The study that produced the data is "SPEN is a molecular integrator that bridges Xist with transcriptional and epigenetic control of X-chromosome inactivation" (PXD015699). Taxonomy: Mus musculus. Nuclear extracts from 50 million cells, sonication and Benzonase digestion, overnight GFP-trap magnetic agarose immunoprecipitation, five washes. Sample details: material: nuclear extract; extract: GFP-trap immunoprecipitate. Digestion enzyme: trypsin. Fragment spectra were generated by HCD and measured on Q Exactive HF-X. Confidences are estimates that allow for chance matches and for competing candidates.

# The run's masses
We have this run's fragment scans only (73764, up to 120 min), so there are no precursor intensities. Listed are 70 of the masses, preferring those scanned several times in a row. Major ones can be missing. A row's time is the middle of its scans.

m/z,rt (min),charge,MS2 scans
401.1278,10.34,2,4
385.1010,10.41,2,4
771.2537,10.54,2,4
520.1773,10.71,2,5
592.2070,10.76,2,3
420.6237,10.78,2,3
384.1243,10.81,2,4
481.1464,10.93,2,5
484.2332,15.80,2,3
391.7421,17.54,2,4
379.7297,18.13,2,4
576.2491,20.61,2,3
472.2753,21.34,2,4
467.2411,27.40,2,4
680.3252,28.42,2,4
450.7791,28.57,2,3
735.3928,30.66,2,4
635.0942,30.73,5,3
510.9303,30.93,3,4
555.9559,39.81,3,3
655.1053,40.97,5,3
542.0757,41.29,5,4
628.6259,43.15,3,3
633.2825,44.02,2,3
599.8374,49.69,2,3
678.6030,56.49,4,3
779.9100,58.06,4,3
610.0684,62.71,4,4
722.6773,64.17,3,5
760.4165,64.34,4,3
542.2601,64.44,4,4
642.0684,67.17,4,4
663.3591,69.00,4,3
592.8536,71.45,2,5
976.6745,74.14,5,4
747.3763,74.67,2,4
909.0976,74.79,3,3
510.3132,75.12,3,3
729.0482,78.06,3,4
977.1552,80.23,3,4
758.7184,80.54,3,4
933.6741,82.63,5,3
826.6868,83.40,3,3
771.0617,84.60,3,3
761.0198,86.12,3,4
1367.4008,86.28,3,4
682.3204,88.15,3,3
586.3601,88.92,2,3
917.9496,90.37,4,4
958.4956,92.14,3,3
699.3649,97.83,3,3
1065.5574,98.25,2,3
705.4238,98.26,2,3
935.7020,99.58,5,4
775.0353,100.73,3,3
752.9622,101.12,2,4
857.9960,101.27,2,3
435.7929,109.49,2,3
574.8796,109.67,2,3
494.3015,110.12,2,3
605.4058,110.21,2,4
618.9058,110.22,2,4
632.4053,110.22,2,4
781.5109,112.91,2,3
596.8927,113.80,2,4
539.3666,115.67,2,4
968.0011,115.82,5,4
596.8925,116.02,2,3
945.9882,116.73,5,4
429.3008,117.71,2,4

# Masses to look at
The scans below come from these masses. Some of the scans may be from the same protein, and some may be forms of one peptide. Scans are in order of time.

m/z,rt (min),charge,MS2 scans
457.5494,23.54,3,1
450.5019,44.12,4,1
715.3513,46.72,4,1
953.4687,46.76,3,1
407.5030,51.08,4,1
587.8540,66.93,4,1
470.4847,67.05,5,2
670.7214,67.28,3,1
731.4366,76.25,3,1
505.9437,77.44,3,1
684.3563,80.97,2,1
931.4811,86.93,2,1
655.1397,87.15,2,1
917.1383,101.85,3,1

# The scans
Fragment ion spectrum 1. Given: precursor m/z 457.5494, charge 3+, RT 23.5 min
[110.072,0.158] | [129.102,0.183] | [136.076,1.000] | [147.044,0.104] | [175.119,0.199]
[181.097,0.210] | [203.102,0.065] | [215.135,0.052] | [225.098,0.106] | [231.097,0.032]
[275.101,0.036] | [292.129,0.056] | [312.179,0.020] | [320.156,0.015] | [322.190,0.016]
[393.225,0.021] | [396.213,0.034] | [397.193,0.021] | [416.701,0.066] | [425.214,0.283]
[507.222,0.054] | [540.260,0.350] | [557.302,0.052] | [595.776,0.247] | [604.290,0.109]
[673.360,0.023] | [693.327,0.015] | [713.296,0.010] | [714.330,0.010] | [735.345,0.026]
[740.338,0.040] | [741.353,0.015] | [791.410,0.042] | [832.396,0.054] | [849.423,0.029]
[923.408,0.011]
Leading candidate: YQTEPYERER (confidence 90%)
From: Peptidyl-prolyl cis-trans isomerase-like 4 (Ppil4, Q9CXG3)
Interpreted peaks: 175.119 y1, 849.423 y6, 425.214 y6++, 540.260 y8++, 604.290 y9++, 292.129 b2, 735.345 y5-NH3, 832.396 y6-NH3, 416.701 y6-NH3++, 595.776 y9-NH3++, 275.101 b2-NH3, 203.102 internal TE-CO, 231.097 internal TE, 136.076 imm Y

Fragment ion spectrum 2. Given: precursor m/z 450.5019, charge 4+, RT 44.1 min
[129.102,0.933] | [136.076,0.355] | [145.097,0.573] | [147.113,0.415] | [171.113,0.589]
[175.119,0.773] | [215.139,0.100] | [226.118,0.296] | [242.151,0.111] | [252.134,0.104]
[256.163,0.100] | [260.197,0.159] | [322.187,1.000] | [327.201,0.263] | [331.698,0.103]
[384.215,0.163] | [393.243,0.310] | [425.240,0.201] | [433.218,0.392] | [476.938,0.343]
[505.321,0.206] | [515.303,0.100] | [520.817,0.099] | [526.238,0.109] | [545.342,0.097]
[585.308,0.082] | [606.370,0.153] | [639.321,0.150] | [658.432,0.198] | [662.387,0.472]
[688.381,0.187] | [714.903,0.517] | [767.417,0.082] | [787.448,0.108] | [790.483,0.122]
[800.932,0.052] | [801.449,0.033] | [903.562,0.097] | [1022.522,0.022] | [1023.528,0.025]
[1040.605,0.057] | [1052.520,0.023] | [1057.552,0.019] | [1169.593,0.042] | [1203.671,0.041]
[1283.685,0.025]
Leading candidate: TPTAPQYHLKPSAFLK (confidence 99%)
From: NHS-like protein 1 (Nhsl1, Q8CAF4)
Interpreted peaks: 147.113 y1, 260.197 y2, 662.387 y6, 331.698 y6++, 790.483 y7, 903.562 y8, 520.817 y9++, 714.903 y12++, 476.938 y12+++, 425.240 y15++++, 129.102 y1-H2O, 171.113 a2, 526.238 internal PQYH, 639.321 internal PQYHL, 767.417 internal PQYHLK, 136.076 imm Y

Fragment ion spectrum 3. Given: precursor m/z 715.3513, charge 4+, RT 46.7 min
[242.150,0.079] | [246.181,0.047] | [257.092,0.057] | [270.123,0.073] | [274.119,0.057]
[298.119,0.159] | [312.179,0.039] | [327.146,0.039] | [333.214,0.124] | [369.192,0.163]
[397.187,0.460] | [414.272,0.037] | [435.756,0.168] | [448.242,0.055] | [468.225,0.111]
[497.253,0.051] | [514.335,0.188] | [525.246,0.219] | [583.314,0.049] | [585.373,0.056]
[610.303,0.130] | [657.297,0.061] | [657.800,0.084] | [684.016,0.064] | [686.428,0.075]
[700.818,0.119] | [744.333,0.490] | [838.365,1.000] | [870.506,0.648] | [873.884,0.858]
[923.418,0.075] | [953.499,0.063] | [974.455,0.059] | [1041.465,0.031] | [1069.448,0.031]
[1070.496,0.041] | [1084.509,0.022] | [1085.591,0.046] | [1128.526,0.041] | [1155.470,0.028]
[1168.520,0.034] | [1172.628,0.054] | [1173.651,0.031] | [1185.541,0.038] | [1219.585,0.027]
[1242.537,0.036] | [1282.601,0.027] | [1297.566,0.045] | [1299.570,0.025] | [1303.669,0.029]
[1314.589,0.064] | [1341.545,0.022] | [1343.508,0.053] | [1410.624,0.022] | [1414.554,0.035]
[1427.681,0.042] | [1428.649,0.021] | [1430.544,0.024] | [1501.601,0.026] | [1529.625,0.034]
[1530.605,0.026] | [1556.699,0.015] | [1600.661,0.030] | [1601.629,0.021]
Leading candidate: WSAEEPKEEVELQMSSQPSTAPAKAK (confidence 90%)
From: Developmental pluripotency-associated protein 4 (Dppa4, Q8CCG4)
Interpreted peaks: 514.335 y5, 585.373 y6, 870.506 y9, 435.756 y9++, 1085.591 y11, 1172.628 y12, 1303.669 y13, 274.119 b2, 1185.541 b10, 1314.589 b11, 657.800 b11++, 1427.681 b12, 327.146 b3-H2O, 1069.448 b9-NH3, 1168.520 b10-NH3, 1297.566 b11-NH3

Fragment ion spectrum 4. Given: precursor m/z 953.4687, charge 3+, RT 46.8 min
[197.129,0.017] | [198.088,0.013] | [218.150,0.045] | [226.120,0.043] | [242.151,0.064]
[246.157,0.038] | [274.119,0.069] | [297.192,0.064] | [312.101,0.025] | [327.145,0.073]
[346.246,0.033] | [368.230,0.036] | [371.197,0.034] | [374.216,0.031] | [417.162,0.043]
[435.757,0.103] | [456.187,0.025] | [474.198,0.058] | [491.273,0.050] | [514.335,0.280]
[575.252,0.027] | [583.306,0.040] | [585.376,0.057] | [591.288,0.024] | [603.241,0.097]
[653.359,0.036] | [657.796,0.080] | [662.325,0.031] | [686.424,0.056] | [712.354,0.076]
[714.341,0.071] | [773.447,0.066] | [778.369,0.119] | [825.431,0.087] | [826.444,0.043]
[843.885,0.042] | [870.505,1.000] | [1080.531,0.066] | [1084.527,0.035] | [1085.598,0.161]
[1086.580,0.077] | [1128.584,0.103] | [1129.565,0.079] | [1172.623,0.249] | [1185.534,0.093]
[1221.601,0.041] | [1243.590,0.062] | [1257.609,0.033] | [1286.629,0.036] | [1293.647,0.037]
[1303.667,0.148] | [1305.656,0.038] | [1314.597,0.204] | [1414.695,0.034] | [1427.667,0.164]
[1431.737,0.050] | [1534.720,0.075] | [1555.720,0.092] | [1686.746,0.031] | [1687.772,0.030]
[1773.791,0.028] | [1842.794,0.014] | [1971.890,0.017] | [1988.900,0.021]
Same neutral mass as scan 3, in a different charge state and at about the same time. The peaks in common include that scan's b12, y5, y6, y9, y9++, y11, y12 and y13.
Leading candidate: WSAEEPKEEVELQMSSQPSTAPAKAK (confidence 99%)
From: Developmental pluripotency-associated protein 4 (Dppa4, Q8CCG4)
Interpreted peaks: 218.150 y2, 346.246 y3, 514.335 y5, 585.376 y6, 686.424 y7, 773.447 y8, 870.505 y9, 435.757 y9++, 1085.598 y11, 1172.623 y12, 1303.667 y13, 1431.737 y14, 1128.584 y21++, 1257.609 y23++, 274.119 b2, 474.198 b4, 603.241 b5, 1185.534 b10, 1314.597 b11, 657.796 b11++, 1427.667 b12, 714.341 b12++, 1555.720 b13, 778.369 b13++, 1686.746 b14, 843.885 b14++, 1773.791 b15, 1988.900 b17, 491.273 y10-NH3++, 1286.629 y13-NH3, 1414.695 y14-NH3, 327.145 b3-H2O, 456.187 b4-H2O, 1842.794 b16-H2O, 1971.890 b17-NH3, 226.120 internal QP, 242.151 internal LQ, 297.192 internal PAK, 368.230 internal APAK, 417.162 internal SAEE, 583.306 internal PKEEV, 712.354 internal PKEEVE

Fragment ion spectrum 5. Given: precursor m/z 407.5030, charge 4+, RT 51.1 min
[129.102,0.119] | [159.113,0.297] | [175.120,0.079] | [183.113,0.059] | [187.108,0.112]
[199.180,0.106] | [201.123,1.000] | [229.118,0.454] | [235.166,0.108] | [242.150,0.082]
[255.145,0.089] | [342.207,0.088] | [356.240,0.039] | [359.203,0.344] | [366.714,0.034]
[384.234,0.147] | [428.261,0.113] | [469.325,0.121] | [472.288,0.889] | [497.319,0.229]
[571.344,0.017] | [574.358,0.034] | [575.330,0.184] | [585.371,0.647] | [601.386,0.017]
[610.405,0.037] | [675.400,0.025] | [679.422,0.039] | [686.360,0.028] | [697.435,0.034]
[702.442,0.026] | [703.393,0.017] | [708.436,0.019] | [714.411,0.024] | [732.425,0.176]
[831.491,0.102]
Leading candidate: LRNILSVVGTDALKK (confidence 99%)
From: U4/U6 small nuclear ribonucleoprotein Prp4 (Prpf4, Q9DAW6)
Interpreted peaks: 574.358 y5, 675.400 y6, 732.425 y7, 366.714 y7++, 831.491 y8, 384.234 b3, 497.319 b4, 610.405 b5, 697.435 b6, 129.102 y1-H2O, 714.411 y7-H2O, 679.422 b6-H2O, 356.240 a3, 469.325 a4

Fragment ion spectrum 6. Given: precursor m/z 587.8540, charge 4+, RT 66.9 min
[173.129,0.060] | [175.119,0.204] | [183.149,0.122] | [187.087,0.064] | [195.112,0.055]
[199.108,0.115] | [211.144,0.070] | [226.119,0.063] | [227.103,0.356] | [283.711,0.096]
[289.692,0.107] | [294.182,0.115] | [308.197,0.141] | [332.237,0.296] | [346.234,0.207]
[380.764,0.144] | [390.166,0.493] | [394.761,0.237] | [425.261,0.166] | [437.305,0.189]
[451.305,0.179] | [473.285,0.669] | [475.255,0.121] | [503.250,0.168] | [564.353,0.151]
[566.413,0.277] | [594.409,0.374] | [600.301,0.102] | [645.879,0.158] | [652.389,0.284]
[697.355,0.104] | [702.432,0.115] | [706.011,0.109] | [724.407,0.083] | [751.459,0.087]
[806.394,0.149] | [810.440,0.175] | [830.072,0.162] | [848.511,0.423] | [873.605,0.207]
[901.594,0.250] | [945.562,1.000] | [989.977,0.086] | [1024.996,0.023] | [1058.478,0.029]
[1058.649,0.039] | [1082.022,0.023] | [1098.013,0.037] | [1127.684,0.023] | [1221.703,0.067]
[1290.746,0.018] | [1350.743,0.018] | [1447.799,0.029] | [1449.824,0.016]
Leading candidate: RKVPIPPIPEYLPPVNLIHR (confidence 99%)
From: Developmental pluripotency-associated protein 4 (Dppa4, Q8CCG4)
Interpreted peaks: 175.119 y1, 425.261 y3, 652.389 y5, 751.459 y6, 848.511 y7, 945.562 y8, 473.285 y8++, 1058.649 y9, 1221.703 y10, 1350.743 y11, 1447.799 y12, 724.407 y12++, 594.409 b5, 346.234 b6++, 394.761 b7++, 901.594 b8, 451.305 b8++, 1127.684 b10, 564.353 b10++, 1290.746 b11, 645.879 b11++, 702.432 b12++, 566.413 a5, 873.605 a8, 183.149 internal PI-CO, 195.112 internal PP, 199.108 internal PE-CO, 211.144 internal PI, 227.103 internal PE, 294.182 internal PPV, 308.197 internal PIP, 390.166 internal PEY, 503.250 internal IPEY, 600.301 internal PIPEY, 697.355 internal PPIPEY

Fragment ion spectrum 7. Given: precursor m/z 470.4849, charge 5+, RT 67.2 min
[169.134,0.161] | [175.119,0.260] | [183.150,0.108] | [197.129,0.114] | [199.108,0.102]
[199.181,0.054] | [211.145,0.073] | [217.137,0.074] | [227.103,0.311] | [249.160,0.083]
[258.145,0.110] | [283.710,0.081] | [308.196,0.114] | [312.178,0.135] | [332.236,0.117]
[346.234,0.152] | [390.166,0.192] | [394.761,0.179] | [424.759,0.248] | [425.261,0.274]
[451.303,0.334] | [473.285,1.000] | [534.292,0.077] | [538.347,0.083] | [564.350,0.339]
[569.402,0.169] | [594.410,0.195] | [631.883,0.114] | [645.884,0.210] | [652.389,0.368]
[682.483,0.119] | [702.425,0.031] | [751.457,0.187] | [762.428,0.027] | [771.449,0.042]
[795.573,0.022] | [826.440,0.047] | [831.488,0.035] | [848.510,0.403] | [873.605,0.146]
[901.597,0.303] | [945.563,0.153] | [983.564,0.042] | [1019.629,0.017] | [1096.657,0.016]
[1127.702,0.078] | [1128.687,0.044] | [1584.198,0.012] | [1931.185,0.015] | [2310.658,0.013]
The same neutral mass as scan 6, in a different charge state and at about the same time. Recurring here: scan 6's b12++, y1, y3, y5, y6, y7, y8 and y8++.
Leading candidate: RKVPIPPIPEYLPPVNLIHR (confidence 99%)
From: Developmental pluripotency-associated protein 4 (Dppa4, Q8CCG4)
Interpreted peaks: 175.119 y1, 312.178 y2, 425.261 y3, 538.347 y4, 652.389 y5, 751.457 y6, 848.510 y7, 424.759 y7++, 945.563 y8, 473.285 y8++, 1096.657 y19++, 594.410 b5, 346.234 b6++, 394.761 b7++, 901.597 b8, 451.303 b8++, 1127.702 b10, 564.350 b10++, 645.884 b11++, 702.425 b12++, 831.488 y7-NH3, 873.605 a8, 169.134 internal VP-CO, 183.150 internal PI-CO, 197.129 internal VP, 199.108 internal PE-CO, 211.145 internal PI, 227.103 internal PE, 308.196 internal PIP, 390.166 internal PEY, 534.292 internal PPIPE

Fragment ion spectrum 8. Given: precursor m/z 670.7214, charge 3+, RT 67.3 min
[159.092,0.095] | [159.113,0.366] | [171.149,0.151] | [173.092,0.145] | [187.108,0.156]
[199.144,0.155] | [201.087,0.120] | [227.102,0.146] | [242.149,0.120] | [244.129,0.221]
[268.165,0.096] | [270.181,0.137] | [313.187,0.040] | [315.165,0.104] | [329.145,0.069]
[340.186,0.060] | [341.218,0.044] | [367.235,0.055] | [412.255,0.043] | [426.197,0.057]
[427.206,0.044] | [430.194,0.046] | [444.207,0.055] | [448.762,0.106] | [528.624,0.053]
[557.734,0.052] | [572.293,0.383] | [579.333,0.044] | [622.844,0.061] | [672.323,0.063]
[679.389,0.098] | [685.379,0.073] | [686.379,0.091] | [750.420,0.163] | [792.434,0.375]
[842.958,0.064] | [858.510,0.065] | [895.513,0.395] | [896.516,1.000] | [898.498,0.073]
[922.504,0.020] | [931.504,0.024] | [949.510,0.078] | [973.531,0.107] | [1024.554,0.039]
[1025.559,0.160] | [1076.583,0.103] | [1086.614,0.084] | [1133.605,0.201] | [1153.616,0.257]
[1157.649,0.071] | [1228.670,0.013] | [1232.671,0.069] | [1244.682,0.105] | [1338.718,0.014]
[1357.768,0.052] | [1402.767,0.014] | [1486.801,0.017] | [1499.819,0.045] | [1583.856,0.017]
Leading candidate: VVAVAAPGLVGPGLTELGHPR (confidence 90%)
From: Transcription factor Gibbin (Ahdc1, Q6PAL7)
Interpreted peaks: 579.333 y5, 922.504 y8, 1076.583 y10, 1133.605 y11, 1232.671 y12, 1402.767 y14, 1499.819 y15, 750.420 y15++, 199.144 b2, 270.181 b3, 171.149 a2
Another precursor seems to contribute: AEQTPELSALDLEKLEAR/3 at m/z 671.69, with 201.087 b2, 329.145 b3, 430.194 b4, 973.531 y8, 1086.614 y9, 1157.649 y10, 1244.682 y11, 1357.768 y12, 1486.801 y13, 1583.856 y14

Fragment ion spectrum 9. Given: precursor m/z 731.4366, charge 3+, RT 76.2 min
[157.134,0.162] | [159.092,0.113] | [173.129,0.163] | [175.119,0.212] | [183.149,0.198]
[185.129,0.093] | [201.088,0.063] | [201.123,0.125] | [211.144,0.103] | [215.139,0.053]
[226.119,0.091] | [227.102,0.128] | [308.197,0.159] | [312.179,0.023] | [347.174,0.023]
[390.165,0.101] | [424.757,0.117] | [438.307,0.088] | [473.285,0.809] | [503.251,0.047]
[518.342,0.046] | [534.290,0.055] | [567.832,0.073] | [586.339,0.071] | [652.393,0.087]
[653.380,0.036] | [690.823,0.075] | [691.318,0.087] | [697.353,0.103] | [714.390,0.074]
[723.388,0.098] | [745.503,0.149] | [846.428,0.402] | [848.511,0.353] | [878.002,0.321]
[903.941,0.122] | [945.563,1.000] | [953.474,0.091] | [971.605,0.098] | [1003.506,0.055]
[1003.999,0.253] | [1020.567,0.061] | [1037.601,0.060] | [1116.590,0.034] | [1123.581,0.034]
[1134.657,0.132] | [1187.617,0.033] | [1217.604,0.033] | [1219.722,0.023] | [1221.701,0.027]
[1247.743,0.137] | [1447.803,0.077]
Against scan 6, the neutral mass is about 156.10 Da lighter. Shared peaks include scan 6's y1, y5, y7, y8, y8++, y10 and y12. Moved by the same mass, divided by the ion's charge: scan 6's b5 to 438.307 (b4 here), b8 to 745.503 (b7 here), b11 to 1134.657 (b10 here), b11++ to 567.832 (b10++ here).
Leading candidate: KVPIPPIPEYLPPVNLIHR (confidence 99%)
From: Developmental pluripotency-associated protein 4 (Dppa4, Q8CCG4)
Interpreted peaks: 175.119 y1, 312.179 y2, 652.393 y5, 848.511 y7, 424.757 y7++, 945.563 y8, 473.285 y8++, 1221.701 y10, 1447.803 y12, 878.002 y15++, 438.307 b4, 745.503 b7, 1134.657 b10, 567.832 b10++, 1247.743 b11, 211.144 b2-NH3, 308.197 b3-NH3, 227.102 internal PE, 390.165 internal PEY, 503.251 internal IPEY, 534.290 internal PPIPE, 697.353 internal PPIPEY

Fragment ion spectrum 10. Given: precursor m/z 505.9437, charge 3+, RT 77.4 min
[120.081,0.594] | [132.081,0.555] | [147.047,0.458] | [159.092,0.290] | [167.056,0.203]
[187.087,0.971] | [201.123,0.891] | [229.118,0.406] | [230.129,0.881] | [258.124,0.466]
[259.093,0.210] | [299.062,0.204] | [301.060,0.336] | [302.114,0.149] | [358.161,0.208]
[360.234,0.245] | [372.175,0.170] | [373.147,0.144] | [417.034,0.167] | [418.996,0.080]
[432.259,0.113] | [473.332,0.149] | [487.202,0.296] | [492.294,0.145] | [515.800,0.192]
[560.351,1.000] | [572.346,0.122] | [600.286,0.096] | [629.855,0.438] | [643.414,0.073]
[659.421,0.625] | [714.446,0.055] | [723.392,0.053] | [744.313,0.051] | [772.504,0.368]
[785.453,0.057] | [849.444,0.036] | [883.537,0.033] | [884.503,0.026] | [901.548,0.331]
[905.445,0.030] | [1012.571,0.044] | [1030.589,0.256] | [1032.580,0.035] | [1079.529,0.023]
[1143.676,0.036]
Leading candidate: AWDIEELVSLGRK (confidence 99%)
From: Fanconi anemia group J protein homolog (Brip1, Q5SXJ3)
Interpreted peaks: 360.234 y3, 560.351 y5, 659.421 y6, 772.504 y7, 901.548 y8, 1030.589 y9, 515.800 y9++, 1143.676 y10, 572.346 y10++, 629.855 y11++, 258.124 b2, 373.147 b3, 744.313 b6, 883.537 y8-H2O, 1012.571 y9-H2O, 230.129 a2, 201.123 internal SL, 229.118 internal DI, 259.093 internal EE, 302.114 internal WD, 358.161 internal DIE, 372.175 internal IEE, 487.202 internal DIEE, 159.092 imm W

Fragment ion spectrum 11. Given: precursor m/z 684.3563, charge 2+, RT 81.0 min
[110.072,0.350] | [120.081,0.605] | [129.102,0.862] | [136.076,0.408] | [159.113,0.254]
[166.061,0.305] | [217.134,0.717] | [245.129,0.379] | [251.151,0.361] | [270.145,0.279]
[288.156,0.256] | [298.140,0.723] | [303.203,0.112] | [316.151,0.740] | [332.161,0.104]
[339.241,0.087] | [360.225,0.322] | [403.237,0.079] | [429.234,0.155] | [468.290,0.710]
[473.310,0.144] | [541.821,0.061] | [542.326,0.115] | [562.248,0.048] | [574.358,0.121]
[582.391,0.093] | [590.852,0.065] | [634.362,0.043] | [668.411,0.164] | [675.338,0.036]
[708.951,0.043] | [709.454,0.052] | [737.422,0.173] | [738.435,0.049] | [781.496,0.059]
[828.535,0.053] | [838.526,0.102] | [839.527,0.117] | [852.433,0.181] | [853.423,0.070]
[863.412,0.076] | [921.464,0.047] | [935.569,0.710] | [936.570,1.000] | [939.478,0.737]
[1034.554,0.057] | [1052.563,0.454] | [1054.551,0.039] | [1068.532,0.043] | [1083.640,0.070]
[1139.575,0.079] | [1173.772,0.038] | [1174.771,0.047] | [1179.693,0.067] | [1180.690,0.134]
Leading candidate: (ac)-SSVLSDYTIGGVK (confidence 99%)
From: Fanconi anemia group J protein homolog (Brip1, Q5SXJ3)
Interpreted peaks: 303.203 y3, 360.225 y4, 473.310 y5, 574.358 y6, 737.422 y7, 939.478 y9, 1052.563 y10, 316.151 b3, 429.234 b4, 129.102 y1-H2O, 921.464 y9-H2O, 1034.554 y10-H2O, 298.140 b3-H2O, 288.156 a3, 136.076 imm Y

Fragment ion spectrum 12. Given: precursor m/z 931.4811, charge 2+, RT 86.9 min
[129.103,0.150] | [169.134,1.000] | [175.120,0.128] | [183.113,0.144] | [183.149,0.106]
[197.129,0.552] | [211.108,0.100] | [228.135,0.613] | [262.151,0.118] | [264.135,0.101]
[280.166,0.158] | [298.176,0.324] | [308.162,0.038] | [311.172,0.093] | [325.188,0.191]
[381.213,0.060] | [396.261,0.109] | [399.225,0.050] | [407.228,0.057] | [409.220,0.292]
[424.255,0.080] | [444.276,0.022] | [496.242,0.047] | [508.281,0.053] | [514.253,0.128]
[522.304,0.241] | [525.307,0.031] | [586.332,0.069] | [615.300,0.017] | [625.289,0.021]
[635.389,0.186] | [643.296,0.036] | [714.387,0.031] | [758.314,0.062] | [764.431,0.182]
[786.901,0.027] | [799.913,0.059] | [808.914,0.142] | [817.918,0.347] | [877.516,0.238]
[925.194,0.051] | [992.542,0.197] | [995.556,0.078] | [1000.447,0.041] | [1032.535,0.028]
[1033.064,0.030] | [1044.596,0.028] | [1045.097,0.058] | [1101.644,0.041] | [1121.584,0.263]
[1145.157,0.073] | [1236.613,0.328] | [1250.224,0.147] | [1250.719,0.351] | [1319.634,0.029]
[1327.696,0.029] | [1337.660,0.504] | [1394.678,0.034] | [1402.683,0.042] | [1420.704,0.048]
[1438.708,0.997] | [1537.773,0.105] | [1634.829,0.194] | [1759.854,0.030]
Leading candidate: LNPVTTDEDLEIIFSR (confidence 99%)
From: Peptidyl-prolyl cis-trans isomerase-like 4 (Ppil4, Q9CXG3)
Interpreted peaks: 175.120 y1, 262.151 y2, 409.220 y3, 522.304 y4, 635.389 y5, 764.431 y6, 877.516 y7, 992.542 y8, 1121.584 y9, 1236.613 y10, 1337.660 y11, 1438.708 y12, 1537.773 y13, 1634.829 y14, 817.918 y14++, 228.135 b2, 325.188 b3, 424.255 b4, 525.307 b5, 1420.704 y12-H2O, 808.914 y14-H2O++, 211.108 b2-NH3, 308.162 b3-NH3, 407.228 b4-NH3, 508.281 b5-NH3, 396.261 a4, 169.134 internal PV-CO, 197.129 internal PV, 280.166 internal PVT-H2O, 298.176 internal PVT, 311.172 internal NPV, 399.225 internal PVTT, 514.253 internal PVTTD, 643.296 internal PVTTDE

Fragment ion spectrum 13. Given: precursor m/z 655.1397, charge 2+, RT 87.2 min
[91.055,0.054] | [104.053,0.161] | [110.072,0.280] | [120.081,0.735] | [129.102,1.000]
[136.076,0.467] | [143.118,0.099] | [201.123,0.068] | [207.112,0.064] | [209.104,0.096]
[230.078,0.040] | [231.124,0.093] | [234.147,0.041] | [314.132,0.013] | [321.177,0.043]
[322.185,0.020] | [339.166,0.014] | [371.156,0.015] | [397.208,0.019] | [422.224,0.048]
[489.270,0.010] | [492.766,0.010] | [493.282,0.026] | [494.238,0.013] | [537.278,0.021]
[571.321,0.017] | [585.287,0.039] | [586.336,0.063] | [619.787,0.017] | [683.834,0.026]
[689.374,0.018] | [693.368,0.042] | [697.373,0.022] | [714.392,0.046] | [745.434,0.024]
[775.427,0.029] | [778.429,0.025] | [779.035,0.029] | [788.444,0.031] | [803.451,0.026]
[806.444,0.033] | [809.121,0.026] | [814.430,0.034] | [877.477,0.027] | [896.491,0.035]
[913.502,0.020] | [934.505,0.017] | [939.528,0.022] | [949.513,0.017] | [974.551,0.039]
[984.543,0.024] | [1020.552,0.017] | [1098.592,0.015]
Leading candidate: no confident match

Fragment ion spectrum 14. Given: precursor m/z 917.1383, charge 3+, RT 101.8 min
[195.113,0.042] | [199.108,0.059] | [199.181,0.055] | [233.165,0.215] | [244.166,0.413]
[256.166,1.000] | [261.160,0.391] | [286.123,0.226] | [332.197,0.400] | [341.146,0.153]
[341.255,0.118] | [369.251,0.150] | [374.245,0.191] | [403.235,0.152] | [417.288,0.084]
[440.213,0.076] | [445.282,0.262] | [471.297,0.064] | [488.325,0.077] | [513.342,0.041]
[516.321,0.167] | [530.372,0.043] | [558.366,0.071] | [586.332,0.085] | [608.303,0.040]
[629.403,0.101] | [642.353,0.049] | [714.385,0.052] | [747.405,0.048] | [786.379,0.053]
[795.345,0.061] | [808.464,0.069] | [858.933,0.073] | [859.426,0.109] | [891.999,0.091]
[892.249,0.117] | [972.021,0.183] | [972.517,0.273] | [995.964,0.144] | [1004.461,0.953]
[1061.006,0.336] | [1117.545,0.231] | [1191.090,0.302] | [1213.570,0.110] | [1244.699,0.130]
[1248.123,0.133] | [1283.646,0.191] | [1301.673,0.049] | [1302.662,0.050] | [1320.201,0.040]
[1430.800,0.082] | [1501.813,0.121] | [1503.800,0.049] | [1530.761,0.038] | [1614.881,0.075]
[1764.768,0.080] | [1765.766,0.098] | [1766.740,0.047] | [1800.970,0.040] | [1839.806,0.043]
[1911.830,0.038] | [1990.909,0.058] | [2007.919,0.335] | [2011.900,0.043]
Leading candidate: AIALFLLPACTFPPPHLE(-h2o)DNM(ox)LCPK (confidence 15%) / AIALFLLPACTFPPPHLED(-h2o)NM(ox)LCPK (confidence 15%) / AIALFLLPACT(-h2o)FPPPHLEDNM(ox)LCPK (confidence 10%)
The peaks do not settle the modification site.
From: Developmental pluripotency-associated protein 4 (Dppa4, Q8CCG4), if the peptide is right
Interpreted peaks for the leading candidate: 244.166 y2, 2007.919 y18, 1004.461 y18++, 1061.006 y19++, 1117.545 y20++, 1191.090 y21++, 256.166 b3, 369.251 b4, 516.321 b5, 629.403 b6, 341.255 a4, 488.325 a5, 195.113 internal PP, 233.165 internal LF-CO, 261.160 internal LF, 332.197 internal ALF, 374.245 internal LFL, 445.282 internal IALF, 471.297 internal FLLP

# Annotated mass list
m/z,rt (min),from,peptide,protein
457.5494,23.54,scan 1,YQTEPYERER,Ppil4
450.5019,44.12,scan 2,TPTAPQYHLKPSAFLK,Nhsl1
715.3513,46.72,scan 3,WSAEEPKEEVELQMSSQPSTAPAKAK,Dppa4
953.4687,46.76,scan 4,WSAEEPKEEVELQMSSQPSTAPAKAK,Dppa4
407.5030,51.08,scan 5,LRNILSVVGTDALKK,Prpf4
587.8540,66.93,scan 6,RKVPIPPIPEYLPPVNLIHR,Dppa4
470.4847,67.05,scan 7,RKVPIPPIPEYLPPVNLIHR,Dppa4
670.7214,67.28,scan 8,VVAVAAPGLVGPGLTELGHPR,Ahdc1
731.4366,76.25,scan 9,KVPIPPIPEYLPPVNLIHR,Dppa4
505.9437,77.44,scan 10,AWDIEELVSLGRK,Brip1
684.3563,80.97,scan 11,(ac)-SSVLSDYTIGGVK,Brip1
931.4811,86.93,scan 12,LNPVTTDEDLEIIFSR,Ppil4
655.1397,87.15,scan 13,unlabelled,-
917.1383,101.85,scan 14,AIALFLLPACTFPPPHLE(-h2o)DNM(ox)LCPK (only a guess),"Dppa4, if the peptide is right"

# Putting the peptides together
- Scans 1 and 12: 2 peptides of Peptidyl-prolyl cis-trans isomerase-like 4 (Ppil4, Q9CXG3). These scans cover residues 247-262 and 461-470 of its 492 residues.
- Scans 3, 4, 6, 7 and 9: 3 peptides of Developmental pluripotency-associated protein 4 (Dppa4, Q8CCG4). These scans cover residues 9-34 and 67-86 of its 296 residues. Scan 14 may belong here too.
- Scans 10 and 11: 2 peptides of Fanconi anemia group J protein homolog (Brip1, Q5SXJ3). These scans cover residues 2-14 and 337-349 of its 1174 residues.